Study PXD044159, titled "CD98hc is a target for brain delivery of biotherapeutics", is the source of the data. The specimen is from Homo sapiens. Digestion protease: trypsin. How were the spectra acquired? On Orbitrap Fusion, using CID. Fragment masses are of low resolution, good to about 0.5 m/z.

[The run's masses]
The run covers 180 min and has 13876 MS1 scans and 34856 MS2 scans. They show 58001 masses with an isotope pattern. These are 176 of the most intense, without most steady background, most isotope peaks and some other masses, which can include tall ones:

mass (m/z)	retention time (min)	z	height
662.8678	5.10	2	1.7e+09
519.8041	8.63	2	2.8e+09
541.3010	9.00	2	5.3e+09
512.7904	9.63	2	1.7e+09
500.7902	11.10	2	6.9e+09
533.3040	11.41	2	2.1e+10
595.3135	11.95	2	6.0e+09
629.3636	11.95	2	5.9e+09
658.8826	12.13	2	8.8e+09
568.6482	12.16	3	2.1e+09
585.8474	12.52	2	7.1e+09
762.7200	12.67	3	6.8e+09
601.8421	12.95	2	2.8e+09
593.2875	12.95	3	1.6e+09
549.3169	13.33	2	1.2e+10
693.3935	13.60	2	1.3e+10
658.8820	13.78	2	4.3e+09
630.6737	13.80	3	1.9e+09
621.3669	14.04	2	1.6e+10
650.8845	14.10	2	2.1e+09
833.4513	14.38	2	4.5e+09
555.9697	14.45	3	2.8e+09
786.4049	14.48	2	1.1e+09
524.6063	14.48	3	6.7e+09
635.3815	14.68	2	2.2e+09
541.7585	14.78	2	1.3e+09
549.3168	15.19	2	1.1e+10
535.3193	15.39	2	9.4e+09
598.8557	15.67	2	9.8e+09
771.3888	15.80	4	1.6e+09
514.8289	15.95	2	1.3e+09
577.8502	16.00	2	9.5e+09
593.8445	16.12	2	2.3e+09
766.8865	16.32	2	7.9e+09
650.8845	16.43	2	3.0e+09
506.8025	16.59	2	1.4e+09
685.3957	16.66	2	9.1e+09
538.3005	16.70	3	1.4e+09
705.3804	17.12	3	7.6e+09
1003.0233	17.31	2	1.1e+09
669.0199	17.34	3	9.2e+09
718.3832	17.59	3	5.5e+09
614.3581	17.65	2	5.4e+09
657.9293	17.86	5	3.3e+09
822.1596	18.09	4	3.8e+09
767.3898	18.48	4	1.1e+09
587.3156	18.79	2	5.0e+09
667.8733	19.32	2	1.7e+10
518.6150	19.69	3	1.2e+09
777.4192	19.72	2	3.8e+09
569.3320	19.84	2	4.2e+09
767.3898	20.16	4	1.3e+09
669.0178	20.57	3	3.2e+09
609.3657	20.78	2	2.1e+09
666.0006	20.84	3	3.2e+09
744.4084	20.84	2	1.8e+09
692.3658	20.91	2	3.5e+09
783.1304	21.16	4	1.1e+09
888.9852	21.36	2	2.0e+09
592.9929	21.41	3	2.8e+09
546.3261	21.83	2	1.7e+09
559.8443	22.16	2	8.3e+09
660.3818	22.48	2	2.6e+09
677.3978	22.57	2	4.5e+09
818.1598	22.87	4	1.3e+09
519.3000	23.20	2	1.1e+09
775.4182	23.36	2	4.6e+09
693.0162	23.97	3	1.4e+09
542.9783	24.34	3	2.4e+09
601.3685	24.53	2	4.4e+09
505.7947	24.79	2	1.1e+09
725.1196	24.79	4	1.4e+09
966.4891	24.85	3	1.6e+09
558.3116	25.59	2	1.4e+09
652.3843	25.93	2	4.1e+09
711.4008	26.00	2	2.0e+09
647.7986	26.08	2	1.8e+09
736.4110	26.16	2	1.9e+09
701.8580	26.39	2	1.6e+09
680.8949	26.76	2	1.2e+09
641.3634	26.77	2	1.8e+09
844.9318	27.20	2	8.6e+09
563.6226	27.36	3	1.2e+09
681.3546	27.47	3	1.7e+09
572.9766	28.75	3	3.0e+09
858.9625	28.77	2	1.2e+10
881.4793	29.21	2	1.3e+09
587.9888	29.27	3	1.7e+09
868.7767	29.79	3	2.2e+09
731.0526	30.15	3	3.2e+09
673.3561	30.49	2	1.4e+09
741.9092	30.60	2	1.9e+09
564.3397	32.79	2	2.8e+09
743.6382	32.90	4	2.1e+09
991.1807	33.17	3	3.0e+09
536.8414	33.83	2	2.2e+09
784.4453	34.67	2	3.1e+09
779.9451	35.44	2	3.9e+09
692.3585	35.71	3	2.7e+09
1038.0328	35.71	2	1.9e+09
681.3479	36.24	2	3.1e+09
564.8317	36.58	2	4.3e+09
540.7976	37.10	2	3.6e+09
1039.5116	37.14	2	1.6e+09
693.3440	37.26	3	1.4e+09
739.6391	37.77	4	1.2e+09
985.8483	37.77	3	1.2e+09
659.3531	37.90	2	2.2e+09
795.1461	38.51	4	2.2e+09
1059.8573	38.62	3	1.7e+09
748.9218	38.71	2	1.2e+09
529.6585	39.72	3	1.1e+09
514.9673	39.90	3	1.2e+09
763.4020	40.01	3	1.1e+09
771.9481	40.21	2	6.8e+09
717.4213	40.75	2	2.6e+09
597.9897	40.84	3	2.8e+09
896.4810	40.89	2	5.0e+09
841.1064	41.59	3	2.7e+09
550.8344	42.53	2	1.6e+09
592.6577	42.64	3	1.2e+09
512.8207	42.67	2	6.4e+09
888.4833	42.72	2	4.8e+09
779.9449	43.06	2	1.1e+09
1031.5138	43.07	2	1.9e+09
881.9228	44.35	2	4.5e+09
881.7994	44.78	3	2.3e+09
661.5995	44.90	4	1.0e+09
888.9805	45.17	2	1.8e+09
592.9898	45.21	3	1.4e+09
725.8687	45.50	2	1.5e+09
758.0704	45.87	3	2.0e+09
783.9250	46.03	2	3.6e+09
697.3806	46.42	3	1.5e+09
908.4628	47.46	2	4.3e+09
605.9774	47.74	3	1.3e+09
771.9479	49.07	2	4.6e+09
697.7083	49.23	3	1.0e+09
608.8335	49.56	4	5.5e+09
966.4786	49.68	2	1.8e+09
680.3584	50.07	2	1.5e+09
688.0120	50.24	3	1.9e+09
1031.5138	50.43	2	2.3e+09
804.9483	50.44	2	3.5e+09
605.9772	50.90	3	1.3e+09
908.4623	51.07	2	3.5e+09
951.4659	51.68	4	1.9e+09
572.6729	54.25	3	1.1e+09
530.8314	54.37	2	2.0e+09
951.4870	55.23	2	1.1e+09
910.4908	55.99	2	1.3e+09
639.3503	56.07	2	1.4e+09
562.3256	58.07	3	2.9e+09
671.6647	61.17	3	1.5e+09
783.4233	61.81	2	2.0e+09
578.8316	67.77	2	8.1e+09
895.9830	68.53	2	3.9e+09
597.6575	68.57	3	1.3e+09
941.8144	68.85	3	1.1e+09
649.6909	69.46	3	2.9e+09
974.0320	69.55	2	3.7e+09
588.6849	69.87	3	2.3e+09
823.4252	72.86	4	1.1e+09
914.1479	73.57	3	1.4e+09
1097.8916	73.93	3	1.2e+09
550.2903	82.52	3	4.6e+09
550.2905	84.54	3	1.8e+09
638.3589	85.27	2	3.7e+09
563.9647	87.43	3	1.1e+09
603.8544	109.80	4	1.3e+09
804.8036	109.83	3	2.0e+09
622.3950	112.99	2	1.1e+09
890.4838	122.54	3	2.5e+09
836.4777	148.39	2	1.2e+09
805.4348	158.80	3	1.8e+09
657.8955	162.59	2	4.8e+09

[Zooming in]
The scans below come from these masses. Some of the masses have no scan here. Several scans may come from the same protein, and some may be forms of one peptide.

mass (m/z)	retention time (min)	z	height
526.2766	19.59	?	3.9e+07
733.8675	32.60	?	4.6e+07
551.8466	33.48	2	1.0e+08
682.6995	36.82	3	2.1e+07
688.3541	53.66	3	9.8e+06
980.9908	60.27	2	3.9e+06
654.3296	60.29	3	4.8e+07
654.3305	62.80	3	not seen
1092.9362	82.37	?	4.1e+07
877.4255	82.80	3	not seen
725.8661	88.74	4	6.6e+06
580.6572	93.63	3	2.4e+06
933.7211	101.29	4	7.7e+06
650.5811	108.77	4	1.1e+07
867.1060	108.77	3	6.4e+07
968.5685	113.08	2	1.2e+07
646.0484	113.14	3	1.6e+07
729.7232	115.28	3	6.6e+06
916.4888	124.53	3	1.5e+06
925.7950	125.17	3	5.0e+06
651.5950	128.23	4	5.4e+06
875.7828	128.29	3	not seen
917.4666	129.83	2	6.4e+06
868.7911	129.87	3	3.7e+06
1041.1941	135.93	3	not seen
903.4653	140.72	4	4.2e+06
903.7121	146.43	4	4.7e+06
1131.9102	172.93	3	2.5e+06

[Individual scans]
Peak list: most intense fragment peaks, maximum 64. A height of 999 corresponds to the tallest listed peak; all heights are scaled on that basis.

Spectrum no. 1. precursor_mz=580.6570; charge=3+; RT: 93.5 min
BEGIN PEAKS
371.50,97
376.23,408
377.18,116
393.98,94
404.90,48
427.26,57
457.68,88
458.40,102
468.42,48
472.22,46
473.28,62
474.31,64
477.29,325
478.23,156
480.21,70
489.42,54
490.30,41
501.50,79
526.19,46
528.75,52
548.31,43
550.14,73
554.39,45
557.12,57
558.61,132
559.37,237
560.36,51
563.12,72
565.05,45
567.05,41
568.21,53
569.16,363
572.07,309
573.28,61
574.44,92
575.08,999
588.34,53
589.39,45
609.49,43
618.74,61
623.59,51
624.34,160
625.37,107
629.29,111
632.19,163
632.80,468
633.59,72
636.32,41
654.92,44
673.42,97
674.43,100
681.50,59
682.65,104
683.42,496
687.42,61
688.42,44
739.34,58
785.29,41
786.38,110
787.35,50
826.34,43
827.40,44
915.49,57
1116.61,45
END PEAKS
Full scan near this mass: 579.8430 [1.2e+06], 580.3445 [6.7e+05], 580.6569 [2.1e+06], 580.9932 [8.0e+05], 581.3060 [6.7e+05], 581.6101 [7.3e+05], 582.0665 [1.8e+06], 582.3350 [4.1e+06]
Peptide candidates:
#1 [TMT6plex]-EINSLQSDFTK[TMT6plex]: 99%
Marked peaks: 376.23 = y1, 377.18 = y1 M+1, 393.98 = b5++, 457.68 = b6++, 472.22 = b2, 477.29 = y2, 558.61 = b8++, 624.34 = y3, 632.80 = b9++, 673.42 = b4, 739.34 = y4, 786.38 = b5, 787.35 = b5 M+1, 826.34 = y5, 1116.61 = b8

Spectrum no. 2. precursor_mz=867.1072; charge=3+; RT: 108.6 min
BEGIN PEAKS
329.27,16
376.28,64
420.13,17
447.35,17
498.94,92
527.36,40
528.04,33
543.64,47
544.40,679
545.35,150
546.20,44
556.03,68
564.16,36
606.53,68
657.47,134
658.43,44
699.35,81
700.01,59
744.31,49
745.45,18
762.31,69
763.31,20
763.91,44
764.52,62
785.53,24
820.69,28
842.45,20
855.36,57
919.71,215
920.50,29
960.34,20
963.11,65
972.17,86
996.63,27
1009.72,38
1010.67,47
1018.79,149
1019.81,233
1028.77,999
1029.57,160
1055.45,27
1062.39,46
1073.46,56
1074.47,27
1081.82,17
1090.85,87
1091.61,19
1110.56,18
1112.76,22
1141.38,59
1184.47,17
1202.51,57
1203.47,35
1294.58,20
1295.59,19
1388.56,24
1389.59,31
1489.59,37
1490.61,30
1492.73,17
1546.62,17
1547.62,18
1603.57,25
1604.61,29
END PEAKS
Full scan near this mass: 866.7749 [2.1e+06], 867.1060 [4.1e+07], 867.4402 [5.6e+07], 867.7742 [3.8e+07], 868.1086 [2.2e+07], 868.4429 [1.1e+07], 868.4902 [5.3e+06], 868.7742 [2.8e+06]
Peptide candidates:
#1 C[Carbamidomethyl]SATGSPTPTLEWTGGPGGQLPAK[TMT6plex]: 99%
Marked peaks: 376.28 = y1, 420.13 = b4, 447.35 = y2, 498.94 = y8++, 544.40 = y3, 545.35 = y3 M+1, 556.03 = y10++, 564.16 = b6, 606.53 = y11++, 657.47 = y4, 658.43 = y4 M+1, 699.35 = y12++, 744.31 = b8-H2O, 745.45 = b8-H2O M+1, 762.31 = b8, 763.31 = b8 M+1, 763.91 = y13++, 785.53 = y5, 820.69 = y14++, 919.71 = y16++, 963.11 = b20-H2O++, 972.17 = b20++, 996.63 = y8, 1009.72 = y18-H2O++, 1018.79 = y18++, 1019.81 = b21-H2O++, 1028.77 = b21++, 1055.45 = b11-H2O, 1073.46 = b11, 1074.47 = b11 M+1, 1090.85 = y20++, 1112.76 = b23++, 1141.38 = y21++, 1202.51 = b12, 1203.47 = b12 M+1, 1388.56 = b13, 1489.59 = b14, 1490.61 = b14 M+1, 1546.62 = b15, 1547.62 = b15 M+1, 1603.57 = b16, 1604.61 = b16 M+1

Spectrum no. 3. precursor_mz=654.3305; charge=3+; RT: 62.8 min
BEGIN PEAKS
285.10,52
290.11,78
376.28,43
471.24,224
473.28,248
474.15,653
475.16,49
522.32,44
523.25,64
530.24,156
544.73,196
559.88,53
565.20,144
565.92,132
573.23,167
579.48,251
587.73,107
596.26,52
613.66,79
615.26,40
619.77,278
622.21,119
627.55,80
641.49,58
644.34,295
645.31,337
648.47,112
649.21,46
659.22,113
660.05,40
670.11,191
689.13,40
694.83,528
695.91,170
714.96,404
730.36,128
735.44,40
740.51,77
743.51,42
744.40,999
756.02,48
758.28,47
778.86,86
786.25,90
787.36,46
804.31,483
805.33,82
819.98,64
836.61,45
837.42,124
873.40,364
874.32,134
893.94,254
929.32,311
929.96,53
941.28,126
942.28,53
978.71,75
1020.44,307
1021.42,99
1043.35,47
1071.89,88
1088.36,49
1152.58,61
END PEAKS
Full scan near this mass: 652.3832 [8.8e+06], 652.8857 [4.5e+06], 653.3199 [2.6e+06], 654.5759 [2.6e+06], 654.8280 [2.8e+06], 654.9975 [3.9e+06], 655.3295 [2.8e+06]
Peptide candidates:
#1 [TMT6plex]-SIGASVEFHC[Carbamidomethyl]AVPSDR: 99%
Marked peaks: 290.11 = y2, 471.24 = y8++, 474.15 = y4, 475.16 = y4 M+1, 530.24 = a4, 544.73 = y9++, 573.23 = y5, 579.48 = b9++, 644.34 = y6, 645.31 = b5, 648.47 = prec-H2O+++, 659.22 = b10++ or y11++, 694.83 = b11++, 735.44 = b12-H2O++, 744.40 = b6 or b12++, 786.25 = y7-H2O, 804.31 = y7, 805.33 = y7 M+1, 873.40 = b7, 874.32 = b7 M+1, 893.94 = b15++, 941.28 = y8, 942.28 = y8 M+1, 1020.44 = b8, 1021.42 = b8 M+1, 1088.36 = y9

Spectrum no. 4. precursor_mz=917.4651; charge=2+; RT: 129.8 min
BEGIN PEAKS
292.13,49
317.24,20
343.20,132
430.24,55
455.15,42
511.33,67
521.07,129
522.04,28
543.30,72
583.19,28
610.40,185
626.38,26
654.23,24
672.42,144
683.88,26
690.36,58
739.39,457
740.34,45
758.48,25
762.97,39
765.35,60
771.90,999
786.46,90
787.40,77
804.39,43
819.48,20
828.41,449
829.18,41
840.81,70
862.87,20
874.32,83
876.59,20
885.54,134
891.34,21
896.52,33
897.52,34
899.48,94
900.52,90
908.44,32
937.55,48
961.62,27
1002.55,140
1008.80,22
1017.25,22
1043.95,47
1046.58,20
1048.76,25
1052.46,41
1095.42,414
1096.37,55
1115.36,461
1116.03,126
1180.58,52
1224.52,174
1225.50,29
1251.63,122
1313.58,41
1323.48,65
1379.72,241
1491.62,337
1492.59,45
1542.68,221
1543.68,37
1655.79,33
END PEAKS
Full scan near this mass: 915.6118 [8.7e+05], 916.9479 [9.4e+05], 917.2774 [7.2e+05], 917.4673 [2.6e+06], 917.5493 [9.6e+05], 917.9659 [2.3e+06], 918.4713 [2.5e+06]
Peptide candidates:
#1 [TMT6plex]-LPAVEPTDQAQYLC[Carbamidomethyl]: 99%
Marked peaks: 292.13 = y2, 343.20 = b1, 455.15 = y3, 511.33 = b3, 583.19 = y4, 610.40 = b4, 654.23 = y5, 739.39 = b5, 740.34 = b5 M+1, 765.35 = y6-NH3, 819.48 = b6-NH3, 908.44 = prec-H2O++, 937.55 = b7, 1052.46 = b8, 1095.42 = y9, 1096.37 = y9 M+1, 1180.58 = b9, 1224.52 = y10, 1225.50 = y10 M+1, 1251.63 = b10, 1323.48 = y11, 1379.72 = b11, 1491.62 = y13, 1492.59 = y13 M+1, 1542.68 = b12, 1543.68 = b12 M+1, 1655.79 = b13

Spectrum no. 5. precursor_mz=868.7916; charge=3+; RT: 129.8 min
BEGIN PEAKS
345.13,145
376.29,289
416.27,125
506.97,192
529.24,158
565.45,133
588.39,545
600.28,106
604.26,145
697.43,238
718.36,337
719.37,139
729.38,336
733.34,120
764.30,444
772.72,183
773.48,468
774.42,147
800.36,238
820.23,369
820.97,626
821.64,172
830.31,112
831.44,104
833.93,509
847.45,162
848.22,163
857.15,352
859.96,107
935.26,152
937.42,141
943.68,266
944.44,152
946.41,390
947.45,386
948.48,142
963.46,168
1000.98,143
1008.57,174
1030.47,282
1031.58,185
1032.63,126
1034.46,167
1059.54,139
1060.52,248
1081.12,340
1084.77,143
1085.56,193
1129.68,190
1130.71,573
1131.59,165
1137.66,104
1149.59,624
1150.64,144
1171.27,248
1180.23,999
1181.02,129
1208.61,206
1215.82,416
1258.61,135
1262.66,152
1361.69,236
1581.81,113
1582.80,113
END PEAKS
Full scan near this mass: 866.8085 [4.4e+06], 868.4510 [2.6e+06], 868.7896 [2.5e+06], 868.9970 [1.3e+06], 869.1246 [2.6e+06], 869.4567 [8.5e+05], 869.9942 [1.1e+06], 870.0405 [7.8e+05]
Peptide candidates:
#1 [TMT6plex]-IESSSPTVVEGQ[Deamidated]TLDLNC[Carbamidomethyl]VVAR: 65%
#2 [TMT6plex]-IESSSPTVVEGQTLDLNC[Carbamidomethyl]VVAR with an M+1 precursor: 10%
#3 [TMT6plex]-IESSSPTVVEGQTLDLN[Deamidated]C[Carbamidomethyl]VVAR: 10%
Marked peaks (first sequence): 345.13 = y3, 565.45 = b9++, 604.26 = y5, 718.36 = y6, 719.37 = y6 M+1, 733.34 = b5, 764.30 = b13-H2O++, 773.48 = b13++, 820.97 = b14-H2O++, 830.31 = b6, 946.41 = y8, 1000.98 = b17++, 1030.47 = b8, 1031.58 = b8 M+1, 1059.54 = y9, 1081.12 = b18++, 1129.68 = b9, 1130.71 = b19++, 1171.27 = b20-H2O++, 1180.23 = b20++, 1215.82 = b21++, 1258.61 = b10

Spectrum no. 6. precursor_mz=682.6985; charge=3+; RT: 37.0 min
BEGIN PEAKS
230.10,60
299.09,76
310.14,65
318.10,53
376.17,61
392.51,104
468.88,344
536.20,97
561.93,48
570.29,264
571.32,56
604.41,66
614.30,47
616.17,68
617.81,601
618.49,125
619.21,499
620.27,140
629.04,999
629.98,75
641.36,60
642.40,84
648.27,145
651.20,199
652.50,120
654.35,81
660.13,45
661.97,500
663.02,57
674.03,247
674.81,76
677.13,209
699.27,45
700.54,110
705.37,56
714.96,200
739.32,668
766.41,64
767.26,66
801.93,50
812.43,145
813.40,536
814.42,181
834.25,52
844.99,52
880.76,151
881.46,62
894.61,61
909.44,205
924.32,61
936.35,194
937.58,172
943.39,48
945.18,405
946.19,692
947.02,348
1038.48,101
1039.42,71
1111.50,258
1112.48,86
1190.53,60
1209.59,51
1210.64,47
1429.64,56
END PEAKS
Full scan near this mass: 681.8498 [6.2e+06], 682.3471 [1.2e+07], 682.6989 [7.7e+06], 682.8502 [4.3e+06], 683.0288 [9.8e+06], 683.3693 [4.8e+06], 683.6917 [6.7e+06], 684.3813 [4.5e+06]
Peptide candidates:
#1 [TMT6plex]-GPGEGRPQPELYC[Carbamidomethyl]K[TMT6plex]: 98%
Marked peaks: 376.17 = y1, 392.51 = b6++, 536.20 = y2, 570.29 = b4, 571.32 = b4 M+1, 617.81 = b10++, 699.27 = y3, 739.32 = y10++, 766.41 = b6-NH3, 812.43 = y4, 880.76 = y13++, 1038.48 = y6, 1039.42 = y6 M+1

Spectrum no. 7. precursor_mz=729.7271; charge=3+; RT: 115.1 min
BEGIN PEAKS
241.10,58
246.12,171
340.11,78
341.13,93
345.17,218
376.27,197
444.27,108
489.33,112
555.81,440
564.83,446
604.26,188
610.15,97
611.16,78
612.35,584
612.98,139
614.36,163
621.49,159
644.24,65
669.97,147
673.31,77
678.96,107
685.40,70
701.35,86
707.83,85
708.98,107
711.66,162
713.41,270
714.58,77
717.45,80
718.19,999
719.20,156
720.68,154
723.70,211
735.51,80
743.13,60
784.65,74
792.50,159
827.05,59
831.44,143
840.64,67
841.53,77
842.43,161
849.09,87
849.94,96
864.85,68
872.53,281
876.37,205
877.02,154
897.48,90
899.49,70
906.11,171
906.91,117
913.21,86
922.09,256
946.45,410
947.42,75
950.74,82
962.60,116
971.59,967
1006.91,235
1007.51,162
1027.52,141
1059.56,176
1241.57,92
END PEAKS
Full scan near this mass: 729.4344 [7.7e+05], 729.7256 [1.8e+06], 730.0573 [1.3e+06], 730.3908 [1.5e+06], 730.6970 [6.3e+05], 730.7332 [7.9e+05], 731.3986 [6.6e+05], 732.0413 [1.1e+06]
Peptide candidates:
#1 [TMT6plex]-SPTVVEGQTLDLNC[Carbamidomethyl]VVAR: 99%
Marked peaks: 246.12 = y2, 345.17 = y3, 444.27 = y4, 555.81 = b9-H2O++, 564.83 = b9++, 604.26 = y5, 612.35 = b10-H2O++, 614.36 = b4, 621.49 = b10++, 669.97 = b11-H2O++, 673.31 = y12++, 678.96 = b11++, 685.40 = a5, 701.35 = y6-NH3, 713.41 = b5, 714.58 = b5 M+1, 718.19 = y6, 719.20 = y6 M+1, 723.70 = prec-H2O+++, 735.51 = b12++, 792.50 = b13++, 831.44 = y7, 842.43 = b6, 872.53 = b14++, 899.49 = b7, 922.09 = b15++, 946.45 = y8, 947.42 = y8 M+1, 962.60 = b16-H2O++, 971.59 = b16++, 1006.91 = b17++, 1027.52 = b8, 1059.56 = y9, 1241.57 = b10

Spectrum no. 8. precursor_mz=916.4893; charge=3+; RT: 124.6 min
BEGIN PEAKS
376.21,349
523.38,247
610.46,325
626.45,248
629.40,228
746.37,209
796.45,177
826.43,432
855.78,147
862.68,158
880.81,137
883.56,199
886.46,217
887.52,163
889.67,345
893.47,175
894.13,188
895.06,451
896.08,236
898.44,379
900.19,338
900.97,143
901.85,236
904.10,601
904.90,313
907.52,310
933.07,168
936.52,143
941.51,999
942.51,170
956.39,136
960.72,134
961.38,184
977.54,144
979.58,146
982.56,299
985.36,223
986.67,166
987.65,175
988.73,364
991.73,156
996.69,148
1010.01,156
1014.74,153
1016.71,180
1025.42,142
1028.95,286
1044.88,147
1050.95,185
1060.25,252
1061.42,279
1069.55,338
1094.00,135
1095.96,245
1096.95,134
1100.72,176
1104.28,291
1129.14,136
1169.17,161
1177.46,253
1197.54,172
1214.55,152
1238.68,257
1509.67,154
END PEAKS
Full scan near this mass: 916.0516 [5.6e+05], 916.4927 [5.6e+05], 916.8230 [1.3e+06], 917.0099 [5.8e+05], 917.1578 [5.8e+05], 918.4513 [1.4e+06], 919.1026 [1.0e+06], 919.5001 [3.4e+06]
Peptide candidates:
#1 [TMT6plex]-SPVISIDPPSSTVQQGQ[Deamidated]DASFK[TMT6plex]: 80%
Marked peaks: 376.21 = y1, 523.38 = y2, 610.46 = y3, 626.45 = b4, 796.45 = y5, 826.43 = b6, 855.78 = y14++, 883.56 = b15++, 895.06 = y15-H2O++, 904.10 = y15++, 907.52 = y6-H2O, 941.51 = b7, 942.51 = b7 M+1, 961.38 = y16++, 982.56 = y7, 1069.55 = b19++, 1104.28 = b20-H2O++, 1238.68 = y9

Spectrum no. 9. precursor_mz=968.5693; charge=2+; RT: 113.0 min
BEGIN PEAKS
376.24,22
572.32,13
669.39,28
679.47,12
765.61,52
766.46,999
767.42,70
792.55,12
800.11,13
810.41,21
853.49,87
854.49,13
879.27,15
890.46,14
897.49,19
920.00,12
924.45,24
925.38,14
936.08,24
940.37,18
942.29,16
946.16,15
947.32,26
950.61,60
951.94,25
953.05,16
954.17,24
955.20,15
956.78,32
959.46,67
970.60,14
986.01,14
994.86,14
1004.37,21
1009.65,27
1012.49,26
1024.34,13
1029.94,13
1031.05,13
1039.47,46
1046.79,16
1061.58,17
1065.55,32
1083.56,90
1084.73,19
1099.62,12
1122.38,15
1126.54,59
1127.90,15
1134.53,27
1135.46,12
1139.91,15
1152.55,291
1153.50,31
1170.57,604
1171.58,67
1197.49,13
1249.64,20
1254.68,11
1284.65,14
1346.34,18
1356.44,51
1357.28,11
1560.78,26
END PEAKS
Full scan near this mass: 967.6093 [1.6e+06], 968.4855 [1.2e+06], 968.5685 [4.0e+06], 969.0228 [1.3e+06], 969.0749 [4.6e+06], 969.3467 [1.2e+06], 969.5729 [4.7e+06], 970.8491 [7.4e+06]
Peptide candidates:
#1 IQVVVLSASDASPPPVK[TMT6plex]: 99%
Marked peaks: 376.24 = y1, 572.32 = y3, 669.39 = y4, 766.46 = y5, 767.42 = y5 M+1, 810.41 = b8, 853.49 = y6, 854.49 = y6 M+1, 897.49 = b9, 924.45 = y7, 925.38 = y7 M+1, 959.46 = prec-H2O++, 1012.49 = b10, 1039.47 = y8, 1065.55 = b11-H2O, 1083.56 = b11, 1084.73 = b11 M+1, 1126.54 = y9, 1152.55 = b12-H2O, 1170.57 = b12, 1171.58 = b12 M+1, 1249.64 = b13-H2O, 1560.78 = b16

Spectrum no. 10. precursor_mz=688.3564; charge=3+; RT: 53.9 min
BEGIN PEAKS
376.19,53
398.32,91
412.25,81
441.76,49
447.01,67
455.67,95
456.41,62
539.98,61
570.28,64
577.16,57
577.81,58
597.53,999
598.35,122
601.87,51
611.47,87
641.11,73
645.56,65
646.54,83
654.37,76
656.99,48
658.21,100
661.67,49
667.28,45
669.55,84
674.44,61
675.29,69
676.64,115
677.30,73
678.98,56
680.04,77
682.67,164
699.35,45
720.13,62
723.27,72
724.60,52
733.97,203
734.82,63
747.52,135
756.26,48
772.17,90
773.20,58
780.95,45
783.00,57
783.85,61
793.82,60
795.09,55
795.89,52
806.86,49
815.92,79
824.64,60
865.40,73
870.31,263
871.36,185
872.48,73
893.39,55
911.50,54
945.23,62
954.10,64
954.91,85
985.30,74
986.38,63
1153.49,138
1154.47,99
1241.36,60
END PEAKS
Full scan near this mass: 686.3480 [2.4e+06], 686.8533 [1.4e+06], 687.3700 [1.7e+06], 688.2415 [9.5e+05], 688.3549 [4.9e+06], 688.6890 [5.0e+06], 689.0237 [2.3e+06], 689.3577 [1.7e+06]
Peptide candidates:
#1 [TMT6plex]-RLPQVSPADSGEYVC[Carbamidomethyl]R: 99%
Marked peaks: 412.25 = b5++, 455.67 = b6++, 539.98 = b8++, 597.53 = b9++, 669.55 = b11++, 682.67 = prec-H2O+++, 733.97 = b12++, 783.00 = y14++, 870.31 = y7, 871.36 = y7 M+1, 985.30 = y8, 1153.49 = y10, 1154.47 = y10 M+1

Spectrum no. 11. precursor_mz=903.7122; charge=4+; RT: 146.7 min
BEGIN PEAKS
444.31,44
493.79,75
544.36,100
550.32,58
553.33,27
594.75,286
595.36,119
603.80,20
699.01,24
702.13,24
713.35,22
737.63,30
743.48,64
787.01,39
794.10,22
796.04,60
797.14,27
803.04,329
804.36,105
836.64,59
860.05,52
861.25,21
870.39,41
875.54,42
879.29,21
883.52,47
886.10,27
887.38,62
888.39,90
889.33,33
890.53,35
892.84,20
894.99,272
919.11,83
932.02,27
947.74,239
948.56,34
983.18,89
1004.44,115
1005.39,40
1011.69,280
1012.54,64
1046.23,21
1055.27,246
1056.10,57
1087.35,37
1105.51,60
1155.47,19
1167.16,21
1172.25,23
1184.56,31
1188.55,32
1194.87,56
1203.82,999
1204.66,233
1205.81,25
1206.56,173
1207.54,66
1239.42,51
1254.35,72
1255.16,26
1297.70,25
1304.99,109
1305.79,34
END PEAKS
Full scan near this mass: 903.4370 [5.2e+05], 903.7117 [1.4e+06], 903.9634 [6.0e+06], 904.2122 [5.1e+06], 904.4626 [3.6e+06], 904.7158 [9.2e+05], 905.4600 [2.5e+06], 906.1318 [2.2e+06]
Peptide candidates:
#1 [TMT6plex]-C[Carbamidomethyl]EEGVTVTTPSLSGAGSYLALPALTN[Deamidated]THHELR: 70%
Marked peaks: 803.04 = y23+++, 804.36 = b5, 887.38 = b6-H2O, 888.39 = b16++, 919.11 = y16++, 932.02 = b17++, 947.74 = y17++, 983.18 = y18++, 1004.44 = b7, 1005.39 = b7 M+1, 1011.69 = y19++, 1055.27 = y20++, 1188.55 = b9-H2O, 1203.82 = y23++, 1206.56 = b9, 1207.54 = b9 M+1, 1254.35 = y24++, 1304.99 = y25++

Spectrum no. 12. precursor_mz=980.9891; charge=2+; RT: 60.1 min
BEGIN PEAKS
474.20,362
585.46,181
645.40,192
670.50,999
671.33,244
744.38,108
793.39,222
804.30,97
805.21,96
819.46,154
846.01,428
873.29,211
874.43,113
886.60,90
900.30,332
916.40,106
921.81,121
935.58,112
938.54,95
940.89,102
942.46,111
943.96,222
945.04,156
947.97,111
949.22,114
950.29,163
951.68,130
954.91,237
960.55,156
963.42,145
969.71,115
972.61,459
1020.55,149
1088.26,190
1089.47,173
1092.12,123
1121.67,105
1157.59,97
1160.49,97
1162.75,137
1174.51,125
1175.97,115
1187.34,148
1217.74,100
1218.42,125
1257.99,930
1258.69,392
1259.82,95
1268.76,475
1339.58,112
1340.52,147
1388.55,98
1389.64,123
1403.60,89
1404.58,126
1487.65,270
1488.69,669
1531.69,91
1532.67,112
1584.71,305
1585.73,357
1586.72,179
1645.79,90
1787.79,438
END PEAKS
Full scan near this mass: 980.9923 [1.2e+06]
Same neutral mass as scan 3, at another charge, but 3 min earlier. Recurring here: that scan's b5, b7, b8, y4, y7 and y9.
Peptide candidates:
#1 [TMT6plex]-SIGASVEFHC[Carbamidomethyl]AVPSDR: 99%
Marked peaks: 474.20 = y4, 645.40 = b5, 744.38 = b6, 804.30 = y7, 873.29 = b7, 874.43 = b7 M+1, 1020.55 = b8, 1088.26 = y9, 1157.59 = b9, 1388.55 = b11, 1403.60 = y12, 1487.65 = b12, 1531.69 = y14, 1584.71 = b13, 1585.73 = b13 M+1

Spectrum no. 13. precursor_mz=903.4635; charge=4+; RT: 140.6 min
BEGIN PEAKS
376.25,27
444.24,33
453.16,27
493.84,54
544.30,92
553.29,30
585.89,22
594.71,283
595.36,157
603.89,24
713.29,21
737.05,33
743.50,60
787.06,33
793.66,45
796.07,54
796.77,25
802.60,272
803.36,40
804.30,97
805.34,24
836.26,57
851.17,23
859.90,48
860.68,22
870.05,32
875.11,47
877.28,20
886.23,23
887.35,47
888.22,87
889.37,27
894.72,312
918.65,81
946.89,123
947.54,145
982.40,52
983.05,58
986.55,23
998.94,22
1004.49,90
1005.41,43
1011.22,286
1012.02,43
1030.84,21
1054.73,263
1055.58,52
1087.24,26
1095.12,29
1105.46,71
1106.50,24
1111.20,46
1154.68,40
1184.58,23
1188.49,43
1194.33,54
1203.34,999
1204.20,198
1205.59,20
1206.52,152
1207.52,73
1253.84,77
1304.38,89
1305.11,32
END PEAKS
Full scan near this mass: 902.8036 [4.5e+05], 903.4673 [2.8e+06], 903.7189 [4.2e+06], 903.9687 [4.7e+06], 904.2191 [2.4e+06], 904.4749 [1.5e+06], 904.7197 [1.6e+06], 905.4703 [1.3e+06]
Peptide candidates:
#1 [TMT6plex]-C[Carbamidomethyl]EEGVTVTTPSLSGAGSYLALPALTNTHHELR: 90%
Marked peaks: 802.60 = y23+++, 804.30 = b5, 805.34 = b5 M+1, 887.35 = b6-H2O, 918.65 = y16++, 946.89 = y17++, 1004.49 = b7, 1005.41 = b7 M+1, 1011.22 = y19++, 1054.73 = y20++, 1111.20 = y21++, 1154.68 = y22++, 1188.49 = b9-H2O, 1203.34 = y23++, 1206.52 = b9, 1207.52 = b9 M+1, 1253.84 = y24++, 1304.38 = y25++

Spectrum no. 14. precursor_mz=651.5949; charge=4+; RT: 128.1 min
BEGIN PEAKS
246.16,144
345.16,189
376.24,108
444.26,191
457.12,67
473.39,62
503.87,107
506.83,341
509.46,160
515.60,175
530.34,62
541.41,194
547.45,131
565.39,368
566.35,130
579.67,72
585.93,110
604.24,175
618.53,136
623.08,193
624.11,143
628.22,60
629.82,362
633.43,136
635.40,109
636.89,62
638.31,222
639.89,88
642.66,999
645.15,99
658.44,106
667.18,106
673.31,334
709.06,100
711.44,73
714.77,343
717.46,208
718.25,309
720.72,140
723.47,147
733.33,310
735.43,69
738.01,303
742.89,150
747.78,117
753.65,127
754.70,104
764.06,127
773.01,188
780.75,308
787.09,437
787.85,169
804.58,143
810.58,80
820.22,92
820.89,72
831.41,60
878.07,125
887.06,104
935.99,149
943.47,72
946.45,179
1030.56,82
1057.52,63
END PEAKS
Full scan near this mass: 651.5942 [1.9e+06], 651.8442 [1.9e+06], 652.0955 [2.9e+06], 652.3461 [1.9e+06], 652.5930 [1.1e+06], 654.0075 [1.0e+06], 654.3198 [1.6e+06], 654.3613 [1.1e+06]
Compared with scan 7, this peptide measures about 416.19 Da heavier. Shared peaks include that scan's y2, y3, y4, y5, y6, y7, y8 and y12++. Moved by the same mass, divided by the ion's charge: that scan's b4 to 1030.56 (b8 here), b9++ to 773.01 (b13++ here), b11++ to 887.06 (b15++ here), b12++ to 943.47 (b16++ here).
Peptide candidates:
#1 [TMT6plex]-IESSSPTVVEGQTLDLNC[Carbamidomethyl]VVAR: 99%
Marked peaks: 246.16 = y2, 345.16 = y3, 444.26 = y4, 530.34 = y9++, 565.39 = b9++, 604.24 = y5, 628.22 = b4-H2O, 629.82 = b10++, 658.44 = b11++, 673.31 = y12++, 718.25 = y6, 733.33 = b5, 738.01 = y13++, 764.06 = b13-H2O++, 773.01 = b13++, 787.09 = y14++, 831.41 = y7, 878.07 = b15-H2O++, 887.06 = b15++, 935.99 = y17++, 943.47 = b16++, 946.45 = y8, 1030.56 = b8, 1057.52 = y20-H2O++

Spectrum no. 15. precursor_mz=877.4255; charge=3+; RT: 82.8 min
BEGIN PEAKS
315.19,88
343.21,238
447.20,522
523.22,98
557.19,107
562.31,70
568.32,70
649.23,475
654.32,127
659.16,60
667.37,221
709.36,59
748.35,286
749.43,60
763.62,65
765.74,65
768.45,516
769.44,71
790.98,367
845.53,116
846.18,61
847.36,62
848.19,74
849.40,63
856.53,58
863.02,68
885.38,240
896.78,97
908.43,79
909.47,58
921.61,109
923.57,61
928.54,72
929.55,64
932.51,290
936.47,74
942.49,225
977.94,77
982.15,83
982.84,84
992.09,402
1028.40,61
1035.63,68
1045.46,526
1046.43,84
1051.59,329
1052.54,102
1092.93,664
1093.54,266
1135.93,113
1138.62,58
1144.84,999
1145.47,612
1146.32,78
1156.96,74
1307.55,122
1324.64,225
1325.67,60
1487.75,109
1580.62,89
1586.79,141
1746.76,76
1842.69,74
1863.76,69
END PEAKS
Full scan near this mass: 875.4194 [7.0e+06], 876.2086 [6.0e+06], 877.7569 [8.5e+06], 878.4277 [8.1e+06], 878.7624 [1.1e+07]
Peptide candidates:
#1 [TMT6plex]-IPQVTPADSGEYVC[Carbamidomethyl]HVSNGAGSR: 90%
Marked peaks: 315.19 = a1, 343.21 = b1, 447.20 = y5, 523.22 = y10++, 568.32 = b3, 667.37 = b4, 709.36 = y13-H2O++, 763.62 = y22+++, 768.45 = b5, 769.44 = b5 M+1, 936.47 = b7, 942.49 = b15++, 982.15 = y19++, 992.09 = b16++, 1035.63 = b17++, 1051.59 = b8, 1052.54 = b8 M+1, 1092.93 = b18++, 1135.93 = y22-NH3++ or y22-H2O++, 1138.62 = b9, 1144.84 = y22++, 1324.64 = b11, 1325.67 = b11 M+1, 1487.75 = b12, 1586.79 = b13, 1746.76 = b14

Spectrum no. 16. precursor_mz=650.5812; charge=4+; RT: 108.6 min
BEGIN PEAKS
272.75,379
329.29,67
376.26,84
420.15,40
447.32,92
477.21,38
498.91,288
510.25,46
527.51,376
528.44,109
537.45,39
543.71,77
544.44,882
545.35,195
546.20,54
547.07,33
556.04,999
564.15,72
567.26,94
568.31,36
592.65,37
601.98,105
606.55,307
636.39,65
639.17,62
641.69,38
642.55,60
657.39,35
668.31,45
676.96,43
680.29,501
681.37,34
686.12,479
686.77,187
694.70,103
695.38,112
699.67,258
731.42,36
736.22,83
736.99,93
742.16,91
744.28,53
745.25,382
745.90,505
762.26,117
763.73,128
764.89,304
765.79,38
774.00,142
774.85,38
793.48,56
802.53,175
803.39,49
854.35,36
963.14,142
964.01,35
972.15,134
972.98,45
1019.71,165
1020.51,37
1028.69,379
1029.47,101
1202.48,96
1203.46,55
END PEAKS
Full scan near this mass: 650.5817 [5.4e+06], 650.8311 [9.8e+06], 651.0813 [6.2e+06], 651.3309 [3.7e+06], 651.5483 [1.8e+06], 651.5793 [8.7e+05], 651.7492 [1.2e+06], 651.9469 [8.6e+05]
Same neutral mass as scan 2, in a different charge state and at about the same time. The peaks in common include scan 2's y2, y3, y4, y8++, y10++, y11++, y12++ and y13++.
Peptide candidates:
#1 C[Carbamidomethyl]SATGSPTPTLEWTGGPGGQLPAK[TMT6plex]: 99%
Marked peaks: 272.75 = y3++, 329.29 = y4++, 376.26 = y1, 420.15 = b4, 447.32 = y2, 477.21 = b5, 498.91 = y8++, 527.51 = y9++, 544.44 = y3, 545.35 = y3 M+1, 556.04 = y10++, 564.15 = b6, 601.98 = b12++, 606.55 = y11++, 657.39 = y4, 686.12 = b13-H2O++, 694.70 = b13++, 699.67 = y12++, 744.28 = b8-H2O, 745.25 = b14++, 762.26 = b8, 763.73 = y13++, 764.89 = b15-H2O++, 774.00 = b15++, 793.48 = b16-H2O++, 802.53 = b16++, 963.14 = b20-H2O++, 972.15 = b20++, 1019.71 = b21-H2O++, 1028.69 = b21++, 1202.48 = b12, 1203.46 = b12 M+1

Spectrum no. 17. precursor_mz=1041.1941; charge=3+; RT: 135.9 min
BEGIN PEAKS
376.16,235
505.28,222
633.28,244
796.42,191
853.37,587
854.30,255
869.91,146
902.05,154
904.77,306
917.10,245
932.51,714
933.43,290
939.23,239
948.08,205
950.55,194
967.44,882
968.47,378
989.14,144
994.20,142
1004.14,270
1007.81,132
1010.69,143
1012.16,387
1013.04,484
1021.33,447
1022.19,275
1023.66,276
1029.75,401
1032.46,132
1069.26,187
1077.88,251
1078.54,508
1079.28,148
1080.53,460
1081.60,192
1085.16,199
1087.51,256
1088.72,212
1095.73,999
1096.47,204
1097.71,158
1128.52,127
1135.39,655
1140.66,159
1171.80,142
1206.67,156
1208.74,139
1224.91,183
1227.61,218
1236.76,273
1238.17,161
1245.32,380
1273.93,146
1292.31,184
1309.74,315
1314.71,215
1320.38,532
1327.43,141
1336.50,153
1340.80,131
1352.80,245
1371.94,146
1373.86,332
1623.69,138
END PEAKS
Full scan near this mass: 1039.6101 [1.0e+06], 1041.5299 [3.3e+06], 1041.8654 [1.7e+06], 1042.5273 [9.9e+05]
Peptide candidates:
#1 VHLTPVEGVPDSDYINASFINGYQEK[TMT6plex]: 99%
Marked peaks: 376.16 = y1, 505.28 = y2, 633.28 = y3, 796.42 = y4, 853.37 = y5, 854.30 = y5 M+1, 904.77 = b17++, 932.51 = b9, 933.43 = b9 M+1, 948.08 = b18++, 967.44 = y6, 968.47 = y6 M+1, 1021.33 = b19++, 1077.88 = b20++, 1080.53 = y7, 1081.60 = y7 M+1, 1095.73 = y17++, 1135.39 = b21++, 1227.61 = y8, 1238.17 = y20++, 1245.32 = b23++, 1314.71 = y9, 1336.50 = y22++, 1373.86 = b25++

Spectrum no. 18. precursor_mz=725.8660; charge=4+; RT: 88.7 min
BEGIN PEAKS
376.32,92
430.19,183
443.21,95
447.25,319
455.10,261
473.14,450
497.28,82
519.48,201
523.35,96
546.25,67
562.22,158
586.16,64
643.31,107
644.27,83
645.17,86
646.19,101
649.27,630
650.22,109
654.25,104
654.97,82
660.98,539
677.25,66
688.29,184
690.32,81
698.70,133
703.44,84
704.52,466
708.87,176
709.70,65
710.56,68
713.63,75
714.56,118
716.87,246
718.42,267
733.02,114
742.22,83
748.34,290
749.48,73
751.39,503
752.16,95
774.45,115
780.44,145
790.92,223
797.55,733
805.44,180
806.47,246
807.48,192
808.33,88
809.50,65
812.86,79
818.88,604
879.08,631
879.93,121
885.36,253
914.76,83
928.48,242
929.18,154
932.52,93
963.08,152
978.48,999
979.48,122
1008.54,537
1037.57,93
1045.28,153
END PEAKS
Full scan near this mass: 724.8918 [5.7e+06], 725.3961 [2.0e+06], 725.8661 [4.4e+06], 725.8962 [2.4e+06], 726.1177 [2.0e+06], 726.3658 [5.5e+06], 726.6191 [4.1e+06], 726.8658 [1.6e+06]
Peptide candidates:
#1 [TMT6plex]-LRIPQVTPADSGEYVC[Carbamidomethyl]HVSN[Deamidated]GAGSR: 98%
Marked peaks: 430.19 = y5-NH3, 447.25 = y5, 519.48 = b7++, 523.35 = y10++, 562.22 = y6, 649.27 = y7, 650.22 = y7 M+1, 654.25 = y12++, 660.98 = b10++, 704.52 = b11++, 733.02 = b12++, 748.34 = y8, 749.48 = y8 M+1, 751.39 = b18+++, 790.92 = y15++, 797.55 = b13++, 818.88 = b20+++, 879.08 = b14++, 885.36 = y9, 928.48 = b15++, 932.52 = y18++, 1008.54 = b16++, 1037.57 = b7, 1045.28 = y10

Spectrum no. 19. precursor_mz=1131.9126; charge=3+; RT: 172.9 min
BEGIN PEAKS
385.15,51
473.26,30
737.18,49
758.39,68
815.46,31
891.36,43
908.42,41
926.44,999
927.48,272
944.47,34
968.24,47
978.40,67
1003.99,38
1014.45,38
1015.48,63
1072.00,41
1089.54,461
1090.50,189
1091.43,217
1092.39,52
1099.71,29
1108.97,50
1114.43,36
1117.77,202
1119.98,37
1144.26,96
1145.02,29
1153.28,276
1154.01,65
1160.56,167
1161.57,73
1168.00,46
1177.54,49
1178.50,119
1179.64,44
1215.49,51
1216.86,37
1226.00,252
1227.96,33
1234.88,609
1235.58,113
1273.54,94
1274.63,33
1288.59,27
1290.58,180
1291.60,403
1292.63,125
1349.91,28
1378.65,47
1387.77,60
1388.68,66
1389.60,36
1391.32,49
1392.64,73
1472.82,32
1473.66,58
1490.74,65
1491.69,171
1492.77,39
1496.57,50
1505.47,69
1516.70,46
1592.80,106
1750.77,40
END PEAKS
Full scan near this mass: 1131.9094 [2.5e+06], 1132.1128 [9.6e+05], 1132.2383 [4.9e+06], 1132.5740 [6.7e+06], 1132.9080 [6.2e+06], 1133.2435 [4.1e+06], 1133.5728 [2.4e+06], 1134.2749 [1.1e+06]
Peptide candidates:
#1 [TMT6plex]-ASN[Deamidated]GMEASITVTVTGTQGANLAYPAGSTQPIR: 80%
Marked peaks: 385.15 = y3, 758.39 = y7, 891.36 = b7, 908.42 = y9-H2O, 926.44 = y9, 927.48 = y9 M+1, 978.40 = b8, 1003.99 = b19++, 1089.54 = y10, 1090.50 = y10 M+1, 1091.43 = b9, 1092.39 = b9 M+1, 1117.77 = b21++, 1144.26 = b22-H2O++, 1153.28 = b22++, 1160.56 = y11, 1161.57 = y11 M+1, 1226.00 = b23-H2O++ or b23-NH3++, 1234.88 = b23++, 1273.54 = b11-H2O or y12, 1291.60 = b11, 1292.63 = b11 M+1, 1387.77 = y13, 1392.64 = b12, 1473.66 = b13-H2O, 1491.69 = b13, 1492.77 = b13 M+1, 1592.80 = b14, 1750.77 = b16

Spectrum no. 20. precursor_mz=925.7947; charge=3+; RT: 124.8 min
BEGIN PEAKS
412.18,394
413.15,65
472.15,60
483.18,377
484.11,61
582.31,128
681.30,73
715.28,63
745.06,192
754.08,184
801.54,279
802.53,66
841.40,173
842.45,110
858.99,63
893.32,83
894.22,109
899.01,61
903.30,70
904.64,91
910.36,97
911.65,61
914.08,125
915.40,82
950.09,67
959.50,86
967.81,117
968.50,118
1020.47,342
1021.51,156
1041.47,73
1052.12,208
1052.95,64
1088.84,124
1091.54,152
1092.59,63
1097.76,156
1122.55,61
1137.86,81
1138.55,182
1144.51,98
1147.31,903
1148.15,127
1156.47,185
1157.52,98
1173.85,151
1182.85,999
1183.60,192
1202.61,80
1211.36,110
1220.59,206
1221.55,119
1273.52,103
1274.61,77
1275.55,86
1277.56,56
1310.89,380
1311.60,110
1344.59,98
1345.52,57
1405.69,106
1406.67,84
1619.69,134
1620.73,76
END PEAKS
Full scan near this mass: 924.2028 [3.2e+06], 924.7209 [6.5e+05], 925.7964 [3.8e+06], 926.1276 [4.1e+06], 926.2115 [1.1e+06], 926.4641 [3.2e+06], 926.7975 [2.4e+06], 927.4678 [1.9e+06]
Peptide candidates:
#1 [TMT6plex]-IESSSSTVAEGQTLDLSC[Carbamidomethyl]VVAGQAH: 99%
Marked peaks: 412.18 = y4, 413.15 = y4 M+1, 472.15 = b2, 483.18 = y5, 484.11 = y5 M+1, 582.31 = y6, 681.30 = y7, 715.28 = b5-H2O, 745.06 = b13-H2O++, 754.08 = b13++, 801.54 = b14-H2O++, 841.40 = y8, 842.45 = y8 M+1, 858.99 = b15-H2O++, 910.36 = y9-H2O, 915.40 = b16-H2O++, 1020.47 = b8, 1021.51 = b8 M+1, 1041.47 = y10, 1091.54 = b9, 1092.59 = b9 M+1, 1097.76 = b19++, 1147.31 = b20++, 1156.47 = y11, 1157.52 = y11 M+1, 1182.85 = b21++, 1211.36 = b22++, 1220.59 = b10, 1221.55 = b10 M+1, 1275.55 = b23++, 1277.56 = b11, 1310.89 = b24++, 1405.69 = b12, 1406.67 = b12 M+1, 1619.69 = b14, 1620.73 = b14 M+1

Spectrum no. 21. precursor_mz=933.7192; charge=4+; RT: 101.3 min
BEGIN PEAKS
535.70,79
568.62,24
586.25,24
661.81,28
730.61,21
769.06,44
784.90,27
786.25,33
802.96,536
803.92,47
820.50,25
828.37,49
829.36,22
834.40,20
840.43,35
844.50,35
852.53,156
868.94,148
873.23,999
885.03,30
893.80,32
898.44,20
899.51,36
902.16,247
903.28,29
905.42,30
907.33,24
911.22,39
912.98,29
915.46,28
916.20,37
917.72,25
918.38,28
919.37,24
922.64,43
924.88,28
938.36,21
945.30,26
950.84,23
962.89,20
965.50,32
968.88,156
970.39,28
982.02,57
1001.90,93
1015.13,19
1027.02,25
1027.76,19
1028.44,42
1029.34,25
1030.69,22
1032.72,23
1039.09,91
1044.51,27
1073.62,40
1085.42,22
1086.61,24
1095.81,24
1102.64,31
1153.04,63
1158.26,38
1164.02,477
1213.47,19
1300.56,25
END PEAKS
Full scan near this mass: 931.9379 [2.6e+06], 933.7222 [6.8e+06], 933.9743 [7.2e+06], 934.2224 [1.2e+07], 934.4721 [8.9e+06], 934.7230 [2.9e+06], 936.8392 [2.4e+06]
Peptide candidates:
#1 IEPSSSQVAEGQTLDLNC[Carbamidomethyl]VVPGQSHAQVTWHK[TMT6plex]: 99%
Marked peaks: 802.96 = y12++, 852.53 = y13++, 902.16 = y14++ or y22+++, 968.88 = y24+++, 1001.90 = y25+++, 1028.44 = b10, 1029.34 = b10 M+1, 1039.09 = y16++, 1085.42 = b11, 1153.04 = y18++, 1164.02 = y30+++, 1213.47 = b12

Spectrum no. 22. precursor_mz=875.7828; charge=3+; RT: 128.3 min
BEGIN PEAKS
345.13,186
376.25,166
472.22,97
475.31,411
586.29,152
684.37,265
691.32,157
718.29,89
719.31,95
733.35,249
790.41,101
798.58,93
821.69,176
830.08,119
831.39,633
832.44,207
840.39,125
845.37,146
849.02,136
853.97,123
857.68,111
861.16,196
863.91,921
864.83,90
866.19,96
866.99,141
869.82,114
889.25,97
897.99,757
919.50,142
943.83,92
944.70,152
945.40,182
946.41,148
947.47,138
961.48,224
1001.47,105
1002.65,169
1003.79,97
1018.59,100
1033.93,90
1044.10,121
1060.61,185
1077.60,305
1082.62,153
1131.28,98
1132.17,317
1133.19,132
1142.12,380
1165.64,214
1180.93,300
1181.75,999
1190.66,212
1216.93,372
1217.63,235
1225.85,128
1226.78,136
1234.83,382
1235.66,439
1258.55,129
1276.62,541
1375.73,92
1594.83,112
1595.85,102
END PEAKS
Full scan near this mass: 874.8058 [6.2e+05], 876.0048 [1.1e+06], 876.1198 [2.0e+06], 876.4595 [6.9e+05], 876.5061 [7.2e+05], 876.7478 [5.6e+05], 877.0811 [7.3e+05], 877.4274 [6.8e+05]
Peptide candidates: no reliable match

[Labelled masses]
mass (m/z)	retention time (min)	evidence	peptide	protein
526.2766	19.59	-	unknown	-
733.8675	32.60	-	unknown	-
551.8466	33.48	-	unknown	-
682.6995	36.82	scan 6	[TMT6plex]-GPGEGRPQPELYC[Carbamidomethyl]K[TMT6plex]	LAMA3
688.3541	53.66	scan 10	[TMT6plex]-RLPQVSPADSGEYVC[Carbamidomethyl]R	HSPG2
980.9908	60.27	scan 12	[TMT6plex]-SIGASVEFHC[Carbamidomethyl]AVPSDR	HSPG2
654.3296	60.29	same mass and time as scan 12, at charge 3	[TMT6plex]-SIGASVEFHC[Carbamidomethyl]AVPSDR	HSPG2
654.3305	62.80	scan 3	[TMT6plex]-SIGASVEFHC[Carbamidomethyl]AVPSDR	HSPG2
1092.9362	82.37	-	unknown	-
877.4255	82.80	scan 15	[TMT6plex]-IPQVTPADSGEYVC[Carbamidomethyl]HVSNGAGSR	HSPG2
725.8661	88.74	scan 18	[TMT6plex]-LRIPQVTPADSGEYVC[Carbamidomethyl]HVSN[Deamidated]GAGSR	HSPG2
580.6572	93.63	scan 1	[TMT6plex]-EINSLQSDFTK[TMT6plex]	LAMA3
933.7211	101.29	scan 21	IEPSSSQVAEGQTLDLNC[Carbamidomethyl]VVPGQSHAQVTWHK[TMT6plex]	HSPG2
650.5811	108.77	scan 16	C[Carbamidomethyl]SATGSPTPTLEWTGGPGGQLPAK[TMT6plex]	HSPG2
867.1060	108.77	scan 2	C[Carbamidomethyl]SATGSPTPTLEWTGGPGGQLPAK[TMT6plex]	HSPG2
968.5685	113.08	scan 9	IQVVVLSASDASPPPVK[TMT6plex]	HSPG2
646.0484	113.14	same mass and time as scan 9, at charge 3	IQVVVLSASDASPPPVK[TMT6plex]	HSPG2
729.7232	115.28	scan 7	[TMT6plex]-SPTVVEGQTLDLNC[Carbamidomethyl]VVAR	HSPG2
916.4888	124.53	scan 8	[TMT6plex]-SPVISIDPPSSTVQQGQ[Deamidated]DASFK[TMT6plex] (uncertain)	HSPG2, if the peptide is right
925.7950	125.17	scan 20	[TMT6plex]-IESSSSTVAEGQTLDLSC[Carbamidomethyl]VVAGQAH	HSPG2
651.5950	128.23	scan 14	[TMT6plex]-IESSSPTVVEGQTLDLNC[Carbamidomethyl]VVAR	HSPG2
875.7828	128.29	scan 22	unknown	-
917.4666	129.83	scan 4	[TMT6plex]-LPAVEPTDQAQYLC[Carbamidomethyl]	HSPG2
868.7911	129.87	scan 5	[TMT6plex]-IESSSPTVVEGQ[Deamidated]TLDLNC[Carbamidomethyl]VVAR (modification uncertain)	HSPG2
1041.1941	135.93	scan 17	VHLTPVEGVPDSDYINASFINGYQEK[TMT6plex]	PTPRA
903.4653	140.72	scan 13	[TMT6plex]-C[Carbamidomethyl]EEGVTVTTPSLSGAGSYLALPALTNTHHELR	HSPG2
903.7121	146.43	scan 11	[TMT6plex]-C[Carbamidomethyl]EEGVTVTTPSLSGAGSYLALPALTN[Deamidated]THHELR (uncertain)	HSPG2, if the peptide is right
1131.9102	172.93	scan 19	[TMT6plex]-ASN[Deamidated]GMEASITVTVTGTQGANLAYPAGSTQPIR (uncertain)	HSPG2, if the peptide is right

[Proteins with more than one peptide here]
- Scans 1 and 6: 2 peptides of Laminin subunit alpha-3 (LAMA3, Q16787). These scans cover residues 70-83 and 2072-2082 of its 3333 residues.
- Scans 2, 3, 4, 5, 7, 9, 10, 12, 13, 14, 15, 16, 18, 20 and 21: 12 peptides of Basement membrane-specific heparan sulfate proteoglycan core protein (HSPG2, P98160). These scans cover residues 1887-1910, 1920-1933, 2038-2054, 2103-2118, 2249-2273, 2345-2376, 2585-2609, 2634-2655, 3412-3427 and 3921-3952 of its 4391 residues. Scans 8, 11 and 19 may belong here too.